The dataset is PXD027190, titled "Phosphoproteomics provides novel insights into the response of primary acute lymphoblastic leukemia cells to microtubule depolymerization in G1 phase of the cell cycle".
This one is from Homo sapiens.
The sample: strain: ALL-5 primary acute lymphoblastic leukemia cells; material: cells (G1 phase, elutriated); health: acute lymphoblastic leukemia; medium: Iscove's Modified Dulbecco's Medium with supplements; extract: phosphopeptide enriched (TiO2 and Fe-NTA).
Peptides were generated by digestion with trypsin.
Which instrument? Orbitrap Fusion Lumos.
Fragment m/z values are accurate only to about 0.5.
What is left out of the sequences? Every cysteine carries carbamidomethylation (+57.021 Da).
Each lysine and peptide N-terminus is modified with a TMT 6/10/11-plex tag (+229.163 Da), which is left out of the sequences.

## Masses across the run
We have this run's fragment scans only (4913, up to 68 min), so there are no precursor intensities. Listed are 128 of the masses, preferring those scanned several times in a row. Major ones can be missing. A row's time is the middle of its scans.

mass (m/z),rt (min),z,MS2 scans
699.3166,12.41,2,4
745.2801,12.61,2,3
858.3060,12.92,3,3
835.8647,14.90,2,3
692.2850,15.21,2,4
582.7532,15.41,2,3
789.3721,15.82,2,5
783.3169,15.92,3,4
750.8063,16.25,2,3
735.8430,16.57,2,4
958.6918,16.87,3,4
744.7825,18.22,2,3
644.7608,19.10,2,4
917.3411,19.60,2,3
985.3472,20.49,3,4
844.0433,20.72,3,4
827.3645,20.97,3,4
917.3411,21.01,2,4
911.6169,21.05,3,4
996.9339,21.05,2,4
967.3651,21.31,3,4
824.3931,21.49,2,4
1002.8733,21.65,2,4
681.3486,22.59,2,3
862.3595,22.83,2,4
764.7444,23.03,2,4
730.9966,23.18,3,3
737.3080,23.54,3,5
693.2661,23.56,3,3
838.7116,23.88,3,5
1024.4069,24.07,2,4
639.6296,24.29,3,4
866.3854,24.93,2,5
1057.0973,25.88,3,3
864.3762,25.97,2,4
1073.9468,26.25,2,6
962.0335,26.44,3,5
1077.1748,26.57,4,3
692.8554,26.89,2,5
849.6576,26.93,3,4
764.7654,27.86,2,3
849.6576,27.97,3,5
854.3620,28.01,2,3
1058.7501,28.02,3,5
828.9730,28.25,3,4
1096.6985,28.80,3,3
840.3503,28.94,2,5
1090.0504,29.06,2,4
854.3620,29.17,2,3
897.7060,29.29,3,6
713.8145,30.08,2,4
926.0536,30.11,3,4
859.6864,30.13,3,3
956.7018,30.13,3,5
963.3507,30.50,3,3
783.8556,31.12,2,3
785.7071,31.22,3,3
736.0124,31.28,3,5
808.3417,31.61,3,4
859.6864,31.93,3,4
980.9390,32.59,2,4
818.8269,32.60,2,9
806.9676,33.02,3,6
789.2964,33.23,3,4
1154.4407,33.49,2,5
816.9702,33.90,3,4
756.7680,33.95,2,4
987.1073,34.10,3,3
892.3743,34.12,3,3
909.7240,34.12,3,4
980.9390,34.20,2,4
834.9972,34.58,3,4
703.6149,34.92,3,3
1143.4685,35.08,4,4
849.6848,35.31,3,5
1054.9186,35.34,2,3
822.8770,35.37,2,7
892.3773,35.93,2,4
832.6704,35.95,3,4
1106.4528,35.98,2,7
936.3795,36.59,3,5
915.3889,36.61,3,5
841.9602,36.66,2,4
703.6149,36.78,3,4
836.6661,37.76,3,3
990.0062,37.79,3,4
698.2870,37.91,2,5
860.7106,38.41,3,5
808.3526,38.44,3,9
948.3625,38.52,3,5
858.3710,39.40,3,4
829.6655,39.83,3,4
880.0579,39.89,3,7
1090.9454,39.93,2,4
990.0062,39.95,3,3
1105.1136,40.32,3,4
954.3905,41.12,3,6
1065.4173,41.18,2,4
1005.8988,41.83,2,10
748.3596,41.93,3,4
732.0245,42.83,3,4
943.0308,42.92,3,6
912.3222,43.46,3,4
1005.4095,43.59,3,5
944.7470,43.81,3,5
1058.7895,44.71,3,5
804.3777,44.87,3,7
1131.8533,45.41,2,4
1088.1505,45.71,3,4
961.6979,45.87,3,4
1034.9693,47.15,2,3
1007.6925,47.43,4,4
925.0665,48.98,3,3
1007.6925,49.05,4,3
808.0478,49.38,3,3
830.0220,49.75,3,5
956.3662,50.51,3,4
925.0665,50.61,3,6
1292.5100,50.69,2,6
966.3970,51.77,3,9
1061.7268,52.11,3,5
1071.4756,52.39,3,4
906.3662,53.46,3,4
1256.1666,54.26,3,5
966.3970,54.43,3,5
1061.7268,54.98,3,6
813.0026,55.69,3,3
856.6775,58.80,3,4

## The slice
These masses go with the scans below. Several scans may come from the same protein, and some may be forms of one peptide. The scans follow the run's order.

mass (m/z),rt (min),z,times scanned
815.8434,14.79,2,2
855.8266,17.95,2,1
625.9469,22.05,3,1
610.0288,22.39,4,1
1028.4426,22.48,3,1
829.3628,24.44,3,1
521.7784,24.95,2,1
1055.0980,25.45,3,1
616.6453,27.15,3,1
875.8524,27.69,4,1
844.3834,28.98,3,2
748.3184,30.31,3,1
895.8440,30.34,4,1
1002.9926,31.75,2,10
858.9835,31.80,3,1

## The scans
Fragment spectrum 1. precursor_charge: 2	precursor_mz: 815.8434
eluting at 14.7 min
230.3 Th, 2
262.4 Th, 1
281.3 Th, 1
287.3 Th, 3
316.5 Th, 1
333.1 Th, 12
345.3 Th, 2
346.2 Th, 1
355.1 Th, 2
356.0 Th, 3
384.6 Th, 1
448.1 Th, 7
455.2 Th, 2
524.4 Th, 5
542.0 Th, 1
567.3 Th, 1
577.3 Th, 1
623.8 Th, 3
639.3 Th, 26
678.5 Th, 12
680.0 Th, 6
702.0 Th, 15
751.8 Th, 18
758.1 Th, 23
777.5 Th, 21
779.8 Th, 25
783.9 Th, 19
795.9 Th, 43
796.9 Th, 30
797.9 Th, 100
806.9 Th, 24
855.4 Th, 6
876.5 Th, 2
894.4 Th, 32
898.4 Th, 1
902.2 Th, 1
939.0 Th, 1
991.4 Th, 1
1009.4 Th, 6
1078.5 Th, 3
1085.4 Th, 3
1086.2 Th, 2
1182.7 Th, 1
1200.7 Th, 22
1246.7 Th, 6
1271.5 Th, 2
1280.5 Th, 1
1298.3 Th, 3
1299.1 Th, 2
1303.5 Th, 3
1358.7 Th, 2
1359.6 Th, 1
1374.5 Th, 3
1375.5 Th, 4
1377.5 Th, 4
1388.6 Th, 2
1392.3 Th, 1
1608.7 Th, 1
Call: GPAS[+79.9663]DSETEDASR - 98%
Source protein: Protein IWS1 homolog (IWS1, Q96ST2)
Interpreted peaks:
* 333.1 = y3+
* 448.1 = y4+
* 577.3 = y5+
* 678.5 = y6+
* 894.4 = y8+
* 1009.4 = y9+
* 287.3 = b1+
* 455.2 = b3+
* 1298.3 = b10+
* 876.5 = y8-H2O+
* 1078.5 = y10-H3PO4+
* 1246.7 = y12-H3PO4+
* 623.8 = y12-H3PO4++
* 524.4 = b4-H3PO4+
* 639.3 = b5-H3PO4+
* 855.4 = b7-H3PO4+
* 1085.4 = b9-H3PO4+
* 1200.7 = b10-H3PO4+
* 1280.5 = b10-H2O+
* 1271.5 = b11-H3PO4+
* 1358.7 = b12-H3PO4+
* 806.9 = p-H2O++
* 1359.6 = b12-H3PO4+ 13C

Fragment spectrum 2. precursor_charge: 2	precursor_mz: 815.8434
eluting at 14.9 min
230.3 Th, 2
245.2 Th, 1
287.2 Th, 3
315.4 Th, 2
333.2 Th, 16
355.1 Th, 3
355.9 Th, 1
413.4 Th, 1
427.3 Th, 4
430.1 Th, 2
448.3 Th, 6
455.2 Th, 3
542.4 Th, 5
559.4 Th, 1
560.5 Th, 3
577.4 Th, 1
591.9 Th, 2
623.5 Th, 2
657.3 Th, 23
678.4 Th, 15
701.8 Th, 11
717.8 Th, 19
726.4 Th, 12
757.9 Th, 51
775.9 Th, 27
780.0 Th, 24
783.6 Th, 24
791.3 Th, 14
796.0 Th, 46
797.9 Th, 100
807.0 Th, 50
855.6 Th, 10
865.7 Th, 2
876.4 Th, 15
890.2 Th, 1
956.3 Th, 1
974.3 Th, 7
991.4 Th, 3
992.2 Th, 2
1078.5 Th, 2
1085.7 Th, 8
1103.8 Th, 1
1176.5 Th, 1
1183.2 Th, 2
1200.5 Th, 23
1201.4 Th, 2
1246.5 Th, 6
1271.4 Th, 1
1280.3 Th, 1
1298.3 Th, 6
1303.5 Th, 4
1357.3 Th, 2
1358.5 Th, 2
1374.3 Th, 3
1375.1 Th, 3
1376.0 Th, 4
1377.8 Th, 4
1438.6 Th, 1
The same precursor as scan 1 and at about the same time. A modification may sit on another residue here, which would move the fragments between the two sites. The peaks in common include scan 1's b1+, b3+, b10+, y3+, y4+ and y6+.
Call: GPASDS[+79.9663]ETEDASR - 98%
Source protein: Protein IWS1 homolog (IWS1, Q96ST2)
Interpreted peaks:
* 333.2 = y3+
* 448.3 = y4+
* 678.4 = y6+
* 974.3 = y8+
* 287.2 = b1+
* 455.2 = b3+
* 542.4 = b4+
* 657.3 = b5+
* 1298.3 = b10+
* 315.4 = y3-H2O+
* 876.4 = y8-H3PO4+
* 991.4 = y9-H3PO4+
* 1078.5 = y10-H3PO4+
* 1246.5 = y12-H3PO4+
* 726.4 = b6-H3PO4+
* 855.6 = b7-H3PO4+
* 1085.7 = b9-H3PO4+
* 1200.5 = b10-H3PO4+
* 1271.4 = b11-H3PO4+
* 1358.5 = b12-H3PO4+
* 427.3 = a3+
* 807.0 = p-H2O++
* 992.2 = y9-H3PO4+ 13C
* 1201.4 = b10-H3PO4+ 13C

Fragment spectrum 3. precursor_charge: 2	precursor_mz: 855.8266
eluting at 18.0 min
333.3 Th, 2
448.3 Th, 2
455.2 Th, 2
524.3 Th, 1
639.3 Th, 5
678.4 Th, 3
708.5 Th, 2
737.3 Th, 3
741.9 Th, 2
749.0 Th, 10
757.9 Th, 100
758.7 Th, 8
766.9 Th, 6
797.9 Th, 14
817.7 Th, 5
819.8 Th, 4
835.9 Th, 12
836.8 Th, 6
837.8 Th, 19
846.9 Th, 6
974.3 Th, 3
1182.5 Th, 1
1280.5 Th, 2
Relative to scan 1, the neutral mass is about 79.97 Da heavier. Shared peaks include that scan's y3+, y4+ and y6+. Shifted by that mass: scan 1's y8+ to 974.3.
Call: GPAS[+79.9663]DS[+79.9663]ETEDASR - 85%
Source protein: Protein IWS1 homolog (IWS1, Q96ST2)
Interpreted peaks:
* 333.3 = y3+
* 448.3 = y4+
* 678.4 = y6+
* 974.3 = y8+
* 737.3 = b5+
* 524.3 = b4-H3PO4+
* 639.3 = b5-H3PO4+
* 1280.5 = b10-H3PO4+
* 846.9 = p-H2O++

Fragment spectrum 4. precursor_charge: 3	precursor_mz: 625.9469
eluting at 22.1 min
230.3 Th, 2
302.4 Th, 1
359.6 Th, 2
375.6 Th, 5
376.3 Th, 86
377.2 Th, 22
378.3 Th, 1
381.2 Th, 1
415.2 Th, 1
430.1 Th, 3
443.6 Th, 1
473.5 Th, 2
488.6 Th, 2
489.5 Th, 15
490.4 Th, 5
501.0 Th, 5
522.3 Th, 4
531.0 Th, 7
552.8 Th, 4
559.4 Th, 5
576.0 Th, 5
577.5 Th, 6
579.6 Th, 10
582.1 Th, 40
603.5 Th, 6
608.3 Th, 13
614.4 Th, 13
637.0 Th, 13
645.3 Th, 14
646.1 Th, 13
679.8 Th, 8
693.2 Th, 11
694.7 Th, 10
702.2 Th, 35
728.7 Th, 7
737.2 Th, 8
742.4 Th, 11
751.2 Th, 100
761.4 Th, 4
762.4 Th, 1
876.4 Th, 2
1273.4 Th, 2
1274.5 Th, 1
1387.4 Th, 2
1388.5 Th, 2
Call: EAEDSDS[+79.9663]DDNIK - 99%
Source protein: Protein IWS1 homolog (IWS1, Q96ST2)
Interpreted peaks:
* 376.3 = y1+
* 489.5 = y2+
* 603.5 = y3+
* 501.0 = y6++
* 559.4 = b3+
* 761.4 = b5+
* 876.4 = b6+
* 522.3 = b7++
* 579.6 = b8++
* 1273.4 = b9+
* 1387.4 = b10+
* 694.7 = b10++
* 751.2 = b11++
* 552.8 = y8-H3PO4++
* 531.0 = b8-H3PO4++
* 645.3 = b10-H3PO4++
* 702.2 = b11-H3PO4++
* 377.2 = y1+ 13C
* 490.4 = y2+ 13C
* 762.4 = b5+ 13C
* 1274.5 = b9+ 13C
* 1388.5 = b10+ 13C

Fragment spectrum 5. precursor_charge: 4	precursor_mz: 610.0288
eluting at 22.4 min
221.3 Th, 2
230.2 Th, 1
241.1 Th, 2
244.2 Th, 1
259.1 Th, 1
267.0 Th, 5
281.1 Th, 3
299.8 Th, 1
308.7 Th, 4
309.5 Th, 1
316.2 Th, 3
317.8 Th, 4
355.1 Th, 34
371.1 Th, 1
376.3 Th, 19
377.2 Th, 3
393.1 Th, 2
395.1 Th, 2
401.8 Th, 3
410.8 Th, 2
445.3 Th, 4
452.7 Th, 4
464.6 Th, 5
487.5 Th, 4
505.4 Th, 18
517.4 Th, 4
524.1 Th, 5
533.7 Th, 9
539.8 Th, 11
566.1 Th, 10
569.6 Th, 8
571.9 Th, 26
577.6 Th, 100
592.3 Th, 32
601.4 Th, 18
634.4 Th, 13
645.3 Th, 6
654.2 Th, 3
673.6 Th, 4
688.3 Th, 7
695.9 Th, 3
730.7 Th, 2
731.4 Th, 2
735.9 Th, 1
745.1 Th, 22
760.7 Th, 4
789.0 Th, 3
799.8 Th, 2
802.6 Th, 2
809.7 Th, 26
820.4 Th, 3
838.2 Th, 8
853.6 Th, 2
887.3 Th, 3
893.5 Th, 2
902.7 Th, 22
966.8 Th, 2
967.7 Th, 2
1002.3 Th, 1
Call: MDS[+79.9663]DEDEKEGEEEK - 99%
Source protein: Protein IWS1 homolog (IWS1, Q96ST2)
Interpreted peaks:
* 376.3 = y1+
* 505.4 = y2+
* 634.4 = y3+
* 317.8 = y3++
* 820.4 = y5+
* 654.2 = y7++
* 887.3 = b5+
* 566.1 = b7++
* 745.1 = b8++
* 809.7 = b9++
* 838.2 = b10++
* 902.7 = b11++
* 517.4 = b7-H3PO4++
* 695.9 = b8-H3PO4++
* 760.7 = b9-H3PO4++
* 789.0 = b10-H3PO4++
* 853.6 = b11-H3PO4++
* 377.2 = y1+ 13C

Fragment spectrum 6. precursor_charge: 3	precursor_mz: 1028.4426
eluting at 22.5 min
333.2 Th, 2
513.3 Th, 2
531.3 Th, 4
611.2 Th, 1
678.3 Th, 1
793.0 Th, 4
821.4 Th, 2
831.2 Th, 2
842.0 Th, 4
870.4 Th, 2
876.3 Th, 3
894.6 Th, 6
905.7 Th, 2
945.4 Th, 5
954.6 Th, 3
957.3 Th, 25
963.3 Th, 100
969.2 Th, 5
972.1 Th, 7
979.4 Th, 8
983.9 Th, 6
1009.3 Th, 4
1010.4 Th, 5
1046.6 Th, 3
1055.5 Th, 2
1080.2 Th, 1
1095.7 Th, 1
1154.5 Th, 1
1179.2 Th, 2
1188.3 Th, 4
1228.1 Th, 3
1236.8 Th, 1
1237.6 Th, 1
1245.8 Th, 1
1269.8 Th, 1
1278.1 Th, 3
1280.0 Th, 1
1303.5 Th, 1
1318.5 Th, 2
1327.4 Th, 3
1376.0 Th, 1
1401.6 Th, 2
Call: VSDS[+79.9663]ESEGPQKGPAS[+79.9663]DSETEDASR - 45%; else VS[+79.9663]DSESEGPQKGPAS[+79.9663]DSETEDASR - 30%; else VSDSES[+79.9663]EGPQKGPAS[+79.9663]DSETEDASR - 15%
Source protein: Protein IWS1 homolog (IWS1, Q96ST2)
Interpreted peaks for the first candidate:
* 333.2 = y3+
* 1009.3 = y9+
* 531.3 = b3+
* 842.0 = b11++
* 954.6 = b14++
* 876.3 = y8-H2O+
* 1303.5 = y13-H3PO4+
* 972.1 = y17-H3PO4++
* 1228.1 = y21-H3PO4++
* 513.3 = b3-H2O+
* 945.4 = b7-H3PO4+
* 793.0 = b11-H3PO4++
* 905.7 = b14-H3PO4++
* 1046.6 = b16-H3PO4++
* 1327.4 = b21-H3PO4++

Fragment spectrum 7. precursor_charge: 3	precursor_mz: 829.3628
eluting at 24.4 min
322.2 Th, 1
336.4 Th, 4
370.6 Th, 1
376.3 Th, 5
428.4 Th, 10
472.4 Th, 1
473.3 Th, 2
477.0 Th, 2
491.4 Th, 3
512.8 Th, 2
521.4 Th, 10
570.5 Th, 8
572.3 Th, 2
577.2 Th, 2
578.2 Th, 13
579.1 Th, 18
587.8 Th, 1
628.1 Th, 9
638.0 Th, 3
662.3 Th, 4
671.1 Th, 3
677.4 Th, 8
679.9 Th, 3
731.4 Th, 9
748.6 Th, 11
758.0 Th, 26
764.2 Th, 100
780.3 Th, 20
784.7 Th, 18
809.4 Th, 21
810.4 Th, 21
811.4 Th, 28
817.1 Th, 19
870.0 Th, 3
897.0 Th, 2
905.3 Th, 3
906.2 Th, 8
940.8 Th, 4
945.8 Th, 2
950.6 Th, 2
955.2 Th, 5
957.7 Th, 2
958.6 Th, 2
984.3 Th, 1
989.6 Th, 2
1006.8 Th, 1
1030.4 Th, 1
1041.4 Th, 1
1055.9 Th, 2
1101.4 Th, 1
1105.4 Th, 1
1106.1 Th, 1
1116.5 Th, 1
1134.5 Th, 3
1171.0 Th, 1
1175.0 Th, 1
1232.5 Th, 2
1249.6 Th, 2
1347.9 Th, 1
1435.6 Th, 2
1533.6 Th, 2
Call: SRVVS[+79.9663]DADDS[+79.9663]DSDAVSDK - 40%; else SRVVS[+79.9663]DADDSDS[+79.9663]DAVSDK - 40%; else S[+79.9663]RVVSDADDSDS[+79.9663]DAVSDK - 10%; else S[+79.9663]RVVSDADDS[+79.9663]DSDAVSDK - 5%
Source protein: Protein IWS1 homolog (IWS1, Q96ST2)
Interpreted peaks for the first candidate:
* 376.3 = y1+
* 491.4 = y2+
* 578.2 = y3+
* 677.4 = y4+
* 748.6 = y5+
* 1232.5 = y9+
* 336.4 = b4++
* 570.5 = b8++
* 628.1 = b9++
* 870.0 = b13++
* 905.3 = b14++
* 955.2 = b15++
* 1055.9 = b17++
* 731.4 = y5-NH3+
* 1134.5 = y9-H3PO4+
* 1249.6 = y10-H3PO4+
* 1435.6 = y12-H3PO4+
* 428.4 = b6-H3PO4++
* 521.4 = b8-H3PO4++
* 579.1 = b9-H3PO4++
* 662.3 = b10-H3PO4++
* 906.2 = b15-H3PO4++

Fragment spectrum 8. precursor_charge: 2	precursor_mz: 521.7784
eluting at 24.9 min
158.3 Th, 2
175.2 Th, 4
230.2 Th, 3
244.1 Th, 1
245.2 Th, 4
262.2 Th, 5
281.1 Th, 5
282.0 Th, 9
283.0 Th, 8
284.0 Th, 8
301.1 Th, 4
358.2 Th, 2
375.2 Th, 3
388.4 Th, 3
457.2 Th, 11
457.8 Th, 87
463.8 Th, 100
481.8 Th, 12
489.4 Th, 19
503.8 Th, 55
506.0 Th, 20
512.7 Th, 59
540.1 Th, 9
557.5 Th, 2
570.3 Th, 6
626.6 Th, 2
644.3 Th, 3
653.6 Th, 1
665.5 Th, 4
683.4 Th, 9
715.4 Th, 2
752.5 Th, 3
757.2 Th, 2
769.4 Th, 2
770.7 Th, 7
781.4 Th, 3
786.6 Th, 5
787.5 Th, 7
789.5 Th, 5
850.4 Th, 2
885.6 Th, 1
Call: ASS[+79.9663]LLSR - 95%; else AS[+79.9663]SLLSR - 5%
Source protein: Protein PRRC2A (PRRC2A, P48634)
Interpreted peaks for the first candidate:
* 175.2 = y1+
* 262.2 = y2+
* 375.2 = y3+
* 301.1 = b1+
* 388.4 = b2+
* 781.4 = b5+
* 244.1 = y2-H2O+
* 557.5 = y5-H3PO4+
* 644.3 = y6-H3PO4+
* 457.2 = b3-H3PO4+
* 570.3 = b4-H3PO4+
* 683.4 = b5-H3PO4+
* 770.7 = b6-H3PO4+
* 850.4 = b6-H2O+
* 512.7 = p-H2O++

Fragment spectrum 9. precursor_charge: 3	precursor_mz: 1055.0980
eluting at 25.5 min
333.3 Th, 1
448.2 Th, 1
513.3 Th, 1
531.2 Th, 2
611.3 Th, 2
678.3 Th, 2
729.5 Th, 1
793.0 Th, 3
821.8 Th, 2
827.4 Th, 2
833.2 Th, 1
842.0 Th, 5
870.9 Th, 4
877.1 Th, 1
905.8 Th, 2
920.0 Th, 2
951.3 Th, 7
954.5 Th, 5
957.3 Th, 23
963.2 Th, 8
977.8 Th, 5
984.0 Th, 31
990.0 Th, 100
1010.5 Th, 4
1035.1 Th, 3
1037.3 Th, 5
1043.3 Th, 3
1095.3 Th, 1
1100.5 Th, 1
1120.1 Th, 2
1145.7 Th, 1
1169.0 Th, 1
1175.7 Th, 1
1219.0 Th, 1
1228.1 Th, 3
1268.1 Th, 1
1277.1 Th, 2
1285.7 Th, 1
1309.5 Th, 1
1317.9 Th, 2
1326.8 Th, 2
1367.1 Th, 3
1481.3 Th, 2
Call: VS[+79.9663]DSESEGPQKGPAS[+79.9663]DS[+79.9663]ETEDASR - 65%; else VSDS[+79.9663]ESEGPQKGPAS[+79.9663]DS[+79.9663]ETEDASR - 15%; else VS[+79.9663]DSESEGPQKGPAS[+79.9663]DSET[+79.9663]EDASR - 5%
Source protein: Protein IWS1 homolog (IWS1, Q96ST2)
Interpreted peaks for the first candidate:
* 920.0 = y14++
* 984.0 = y15++
* 1043.3 = b7+
* 842.0 = b11++
* 954.5 = b14++
* 957.3 = y8-NH3+
* 1228.1 = y21-H3PO4++
* 513.3 = b3-H3PO4+
* 793.0 = b11-H3PO4++
* 821.8 = b12-H3PO4++
* 905.8 = b14-H3PO4++
* 1367.1 = b21-H3PO4++

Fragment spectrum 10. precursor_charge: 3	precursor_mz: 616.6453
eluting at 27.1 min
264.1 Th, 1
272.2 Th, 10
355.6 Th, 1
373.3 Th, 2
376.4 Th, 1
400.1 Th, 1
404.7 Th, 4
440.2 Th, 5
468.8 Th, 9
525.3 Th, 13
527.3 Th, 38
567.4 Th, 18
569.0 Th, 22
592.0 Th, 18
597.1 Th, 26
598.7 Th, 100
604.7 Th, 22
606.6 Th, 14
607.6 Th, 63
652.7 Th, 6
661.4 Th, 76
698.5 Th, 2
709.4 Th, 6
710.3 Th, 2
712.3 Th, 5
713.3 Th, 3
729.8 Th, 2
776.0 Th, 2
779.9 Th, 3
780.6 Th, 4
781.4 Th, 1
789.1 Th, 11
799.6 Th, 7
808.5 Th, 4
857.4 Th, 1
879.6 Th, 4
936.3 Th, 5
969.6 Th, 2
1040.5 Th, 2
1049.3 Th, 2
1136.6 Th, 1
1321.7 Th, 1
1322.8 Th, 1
Call: SS[+79.9663]PGAVAGLSNAPGTPR - 85%; else S[+79.9663]SPGAVAGLSNAPGTPR - 15%
Source protein: Single-stranded DNA-binding protein 4 (SSBP4, Q9BWG4)
Interpreted peaks for the first candidate:
* 272.2 = y2+
* 527.3 = y5+
* 598.7 = y6+
* 712.3 = y7+
* 799.6 = y8+
* 969.6 = y10+
* 1040.5 = y11+
* 709.4 = b5+
* 808.5 = b6+
* 879.6 = b7+
* 440.2 = b7++
* 936.3 = b8+
* 468.8 = b8++
* 525.3 = b9++
* 1136.6 = b10+
* 569.0 = b10++
* 1321.7 = b12+
* 661.4 = b12++
* 789.1 = b15++
* 597.1 = y13-H2O++
* 779.9 = b15-H2O++
* 710.3 = b5+ 13C
* 1322.8 = b12+ 13C

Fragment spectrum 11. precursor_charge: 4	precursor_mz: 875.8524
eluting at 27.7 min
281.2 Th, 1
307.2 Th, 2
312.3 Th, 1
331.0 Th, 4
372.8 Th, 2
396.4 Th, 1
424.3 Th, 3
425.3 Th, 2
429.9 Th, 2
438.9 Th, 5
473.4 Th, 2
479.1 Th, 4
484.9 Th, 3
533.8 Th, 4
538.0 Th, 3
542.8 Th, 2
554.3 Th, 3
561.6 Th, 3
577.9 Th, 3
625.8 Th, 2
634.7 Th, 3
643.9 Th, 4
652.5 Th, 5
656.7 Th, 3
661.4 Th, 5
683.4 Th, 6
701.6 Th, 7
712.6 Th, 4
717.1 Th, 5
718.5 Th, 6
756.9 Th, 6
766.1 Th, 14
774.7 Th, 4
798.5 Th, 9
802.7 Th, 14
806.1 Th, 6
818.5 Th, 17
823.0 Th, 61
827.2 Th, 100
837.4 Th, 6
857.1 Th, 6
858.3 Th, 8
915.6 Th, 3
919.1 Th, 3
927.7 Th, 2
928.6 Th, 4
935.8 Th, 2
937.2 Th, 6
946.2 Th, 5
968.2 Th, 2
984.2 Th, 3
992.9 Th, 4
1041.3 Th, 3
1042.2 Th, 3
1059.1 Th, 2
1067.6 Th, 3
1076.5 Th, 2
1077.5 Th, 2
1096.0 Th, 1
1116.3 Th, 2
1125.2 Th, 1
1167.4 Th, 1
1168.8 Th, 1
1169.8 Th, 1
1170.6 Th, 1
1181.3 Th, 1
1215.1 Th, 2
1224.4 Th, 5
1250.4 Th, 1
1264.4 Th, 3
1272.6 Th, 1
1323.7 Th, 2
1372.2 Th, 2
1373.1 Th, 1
Call: unidentified

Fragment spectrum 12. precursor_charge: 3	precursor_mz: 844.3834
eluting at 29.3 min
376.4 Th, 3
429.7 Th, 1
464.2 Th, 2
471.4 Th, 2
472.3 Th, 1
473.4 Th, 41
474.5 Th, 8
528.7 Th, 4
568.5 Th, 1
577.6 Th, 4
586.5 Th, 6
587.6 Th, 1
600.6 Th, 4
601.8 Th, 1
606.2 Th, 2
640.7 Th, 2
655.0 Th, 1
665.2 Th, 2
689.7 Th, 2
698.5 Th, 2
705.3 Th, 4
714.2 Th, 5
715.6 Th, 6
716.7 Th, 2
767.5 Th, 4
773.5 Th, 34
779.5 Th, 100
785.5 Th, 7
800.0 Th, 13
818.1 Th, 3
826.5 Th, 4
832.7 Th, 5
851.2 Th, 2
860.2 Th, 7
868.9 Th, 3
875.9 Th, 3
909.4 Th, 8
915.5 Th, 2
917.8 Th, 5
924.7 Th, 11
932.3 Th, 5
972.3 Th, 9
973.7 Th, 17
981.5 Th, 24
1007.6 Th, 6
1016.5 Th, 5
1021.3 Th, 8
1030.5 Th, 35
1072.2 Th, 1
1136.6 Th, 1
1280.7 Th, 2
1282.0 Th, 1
Call: TAS[+79.9663]ETRS[+79.9663]EGSEYEEIPK - 60%; else TASET[+79.9663]RS[+79.9663]EGSEYEEIPK - 15%; else T[+79.9663]ASETRS[+79.9663]EGSEYEEIPK - 10%
Source protein: Protein PRRC2A (PRRC2A, P48634)
Interpreted peaks for the first candidate:
* 376.4 = y1+
* 473.4 = y2+
* 586.5 = y3+
* 715.6 = y4+
* 1007.6 = y6+
* 1280.7 = y9+
* 917.8 = y13++
* 826.5 = y5-H2O+
* 818.1 = y12-H3PO4++
* 868.9 = y13-H3PO4++
* 1016.5 = y15-H3PO4++
* 471.4 = b3-H3PO4+
* 600.6 = b4-H3PO4+
* 577.6 = b8-H3PO4++
* 714.2 = b11-H3PO4++
* 860.2 = b13-H3PO4++
* 924.7 = b14-H3PO4++
* 474.5 = y2+ 13C
* 587.6 = y3+ 13C
* 716.7 = y4+ 13C

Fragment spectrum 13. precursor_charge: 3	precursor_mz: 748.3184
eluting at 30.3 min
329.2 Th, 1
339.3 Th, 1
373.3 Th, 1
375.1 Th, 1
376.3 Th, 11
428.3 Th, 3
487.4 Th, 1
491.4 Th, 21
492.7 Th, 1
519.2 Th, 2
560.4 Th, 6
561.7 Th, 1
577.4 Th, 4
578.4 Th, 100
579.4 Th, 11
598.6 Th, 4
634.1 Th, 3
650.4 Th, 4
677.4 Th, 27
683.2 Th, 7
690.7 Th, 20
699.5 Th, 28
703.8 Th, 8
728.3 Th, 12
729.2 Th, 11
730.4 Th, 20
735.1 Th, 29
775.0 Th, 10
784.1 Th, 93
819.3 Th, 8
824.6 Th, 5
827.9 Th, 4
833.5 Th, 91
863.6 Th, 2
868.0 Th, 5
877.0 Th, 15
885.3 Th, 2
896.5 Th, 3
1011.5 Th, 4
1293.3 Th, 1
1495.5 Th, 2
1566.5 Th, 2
Call: VVS[+79.9663]DADDS[+79.9663]DSDAVSDK - 85%; else VVS[+79.9663]DADDSDS[+79.9663]DAVSDK - 15%
Source protein: Protein IWS1 homolog (IWS1, Q96ST2)
Interpreted peaks for the first candidate:
* 376.3 = y1+
* 491.4 = y2+
* 578.4 = y3+
* 677.4 = y4+
* 863.6 = y6+
* 329.2 = b1+
* 428.3 = b2+
* 896.5 = b6+
* 1011.5 = b7+
* 690.7 = b10++
* 1495.5 = b11+
* 1566.5 = b12+
* 784.1 = b12++
* 833.5 = b13++
* 877.0 = b14++
* 560.4 = y3-H2O+
* 577.4 = b3-H2O+
* 598.6 = b9-H3PO4++
* 699.5 = b11-H3PO4++
* 735.1 = b12-H3PO4++
* 775.0 = b12-H2O++
* 827.9 = b14-H3PO4++
* 868.0 = b14-H2O++
* 579.4 = y3+ 13C

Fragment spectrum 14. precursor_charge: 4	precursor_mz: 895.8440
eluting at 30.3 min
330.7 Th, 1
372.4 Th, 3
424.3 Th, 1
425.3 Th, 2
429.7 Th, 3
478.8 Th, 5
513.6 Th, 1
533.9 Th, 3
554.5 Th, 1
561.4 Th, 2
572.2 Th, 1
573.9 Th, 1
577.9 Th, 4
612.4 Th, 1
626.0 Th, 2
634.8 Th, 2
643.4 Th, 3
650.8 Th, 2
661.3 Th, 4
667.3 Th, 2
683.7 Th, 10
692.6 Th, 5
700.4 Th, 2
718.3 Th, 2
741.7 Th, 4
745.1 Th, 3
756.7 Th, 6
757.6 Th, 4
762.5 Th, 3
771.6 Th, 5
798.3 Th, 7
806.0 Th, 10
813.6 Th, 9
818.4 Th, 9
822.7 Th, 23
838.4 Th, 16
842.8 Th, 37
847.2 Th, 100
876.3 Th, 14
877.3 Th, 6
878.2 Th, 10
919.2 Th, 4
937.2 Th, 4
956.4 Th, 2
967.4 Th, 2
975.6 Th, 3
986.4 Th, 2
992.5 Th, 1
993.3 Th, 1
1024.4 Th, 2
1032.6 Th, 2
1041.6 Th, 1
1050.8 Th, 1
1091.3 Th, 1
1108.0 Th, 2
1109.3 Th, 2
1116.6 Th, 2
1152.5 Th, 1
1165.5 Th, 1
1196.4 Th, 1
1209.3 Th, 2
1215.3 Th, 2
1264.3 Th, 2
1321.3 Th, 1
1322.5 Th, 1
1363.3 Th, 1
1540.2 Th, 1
Call: GHHVT[+79.9663]DS[+79.9663]ENDEPLNLNAS[+79.9663]DSES[+79.9663]EELHR - 40%; else GHHVT[+79.9663]DS[+79.9663]ENDEPLNLNASDS[+79.9663]ES[+79.9663]EELHR - 30%; else GHHVT[+79.9663]DS[+79.9663]ENDEPLNLNAS[+79.9663]DS[+79.9663]ESEELHR - 25%
Source protein: Protein IWS1 homolog (IWS1, Q96ST2)
Interpreted peaks for the first candidate:
* 533.9 = y8++
* 478.8 = b6++
* 806.0 = b11++
* 1024.4 = b15++
* 661.3 = y11-H3PO4++
* 718.3 = y12-H3PO4++
* 1264.3 = y21-H3PO4++
* 372.4 = b5-H3PO4++
* 429.7 = b6-H3PO4++
* 577.9 = b8-H3PO4++
* 692.6 = b10-H3PO4++
* 756.7 = b11-H3PO4++
* 919.2 = b14-H3PO4++
* 975.6 = b15-H3PO4++
* 683.7 = b15+++ or b9++

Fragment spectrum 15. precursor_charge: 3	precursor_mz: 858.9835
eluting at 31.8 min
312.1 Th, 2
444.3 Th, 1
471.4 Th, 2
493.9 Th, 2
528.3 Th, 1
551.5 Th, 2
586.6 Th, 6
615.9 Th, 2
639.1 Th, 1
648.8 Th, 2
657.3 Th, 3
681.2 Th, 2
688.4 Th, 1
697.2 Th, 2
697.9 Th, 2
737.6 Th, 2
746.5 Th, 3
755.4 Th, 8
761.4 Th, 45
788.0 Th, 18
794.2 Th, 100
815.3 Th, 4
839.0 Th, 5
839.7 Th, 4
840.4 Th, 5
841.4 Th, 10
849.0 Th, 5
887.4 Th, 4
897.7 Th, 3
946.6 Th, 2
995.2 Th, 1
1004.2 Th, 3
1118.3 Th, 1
Call: unknown

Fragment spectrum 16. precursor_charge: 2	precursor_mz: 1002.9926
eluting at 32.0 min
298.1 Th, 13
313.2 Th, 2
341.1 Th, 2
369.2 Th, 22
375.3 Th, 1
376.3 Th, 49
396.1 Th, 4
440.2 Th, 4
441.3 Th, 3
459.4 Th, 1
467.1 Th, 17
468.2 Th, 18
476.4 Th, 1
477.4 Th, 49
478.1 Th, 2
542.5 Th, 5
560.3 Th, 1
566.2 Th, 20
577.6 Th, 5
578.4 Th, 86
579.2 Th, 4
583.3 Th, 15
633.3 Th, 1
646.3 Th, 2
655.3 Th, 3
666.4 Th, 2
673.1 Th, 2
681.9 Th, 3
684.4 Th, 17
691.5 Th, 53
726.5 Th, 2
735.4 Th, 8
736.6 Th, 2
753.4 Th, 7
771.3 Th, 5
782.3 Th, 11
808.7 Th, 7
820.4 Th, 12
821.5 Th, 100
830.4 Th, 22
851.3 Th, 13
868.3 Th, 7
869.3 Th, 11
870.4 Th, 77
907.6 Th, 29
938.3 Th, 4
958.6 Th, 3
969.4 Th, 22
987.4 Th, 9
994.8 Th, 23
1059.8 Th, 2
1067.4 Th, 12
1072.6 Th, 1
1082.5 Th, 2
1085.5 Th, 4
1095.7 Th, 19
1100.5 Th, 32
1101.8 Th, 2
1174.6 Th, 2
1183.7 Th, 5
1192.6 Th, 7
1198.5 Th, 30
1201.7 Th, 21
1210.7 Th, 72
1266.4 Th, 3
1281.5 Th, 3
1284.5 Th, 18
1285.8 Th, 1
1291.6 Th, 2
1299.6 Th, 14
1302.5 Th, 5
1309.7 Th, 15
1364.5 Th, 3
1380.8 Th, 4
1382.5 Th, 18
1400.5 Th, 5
Call: no peptide assigned

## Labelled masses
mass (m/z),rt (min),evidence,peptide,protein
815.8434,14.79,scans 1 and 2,GPASDS[+79.9663]ETEDASR,IWS1
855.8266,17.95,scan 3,GPAS[+79.9663]DS[+79.9663]ETEDASR,IWS1
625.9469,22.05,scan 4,EAEDSDS[+79.9663]DDNIK,IWS1
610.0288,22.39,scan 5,MDS[+79.9663]DEDEKEGEEEK,IWS1
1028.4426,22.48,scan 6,VSDS[+79.9663]ESEGPQKGPAS[+79.9663]DSETEDASR (site uncertain),IWS1
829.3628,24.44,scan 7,SRVVS[+79.9663]DADDS[+79.9663]DSDAVSDK (site uncertain),IWS1
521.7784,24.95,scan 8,ASS[+79.9663]LLSR (site uncertain),PRRC2A
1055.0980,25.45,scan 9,VS[+79.9663]DSESEGPQKGPAS[+79.9663]DS[+79.9663]ETEDASR (site uncertain),IWS1
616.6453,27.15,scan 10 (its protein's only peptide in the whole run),SS[+79.9663]PGAVAGLSNAPGTPR (site uncertain),SSBP4 (rests on one peptide)
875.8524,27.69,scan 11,unknown,-
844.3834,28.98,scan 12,TAS[+79.9663]ETRS[+79.9663]EGSEYEEIPK (site uncertain),PRRC2A
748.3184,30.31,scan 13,VVS[+79.9663]DADDS[+79.9663]DSDAVSDK (site uncertain),IWS1
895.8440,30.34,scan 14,GHHVT[+79.9663]DS[+79.9663]ENDEPLNLNAS[+79.9663]DSES[+79.9663]EELHR (site uncertain),IWS1
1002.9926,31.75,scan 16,unknown,-
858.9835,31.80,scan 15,unknown,-

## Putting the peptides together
- Scans 1, 2, 3, 4, 5, 6, 7, 9, 13 and 14: 7 peptides of Protein IWS1 homolog (IWS1, Q96ST2). These scans cover residues 63-89, 299-322, 375-388, 411-428 and 507-518 of its 819 residues.
- Scans 8 and 12: 2 peptides of Protein PRRC2A (PRRC2A, P48634). These scans cover residues 158-164 and 1083-1099 of its 2157 residues.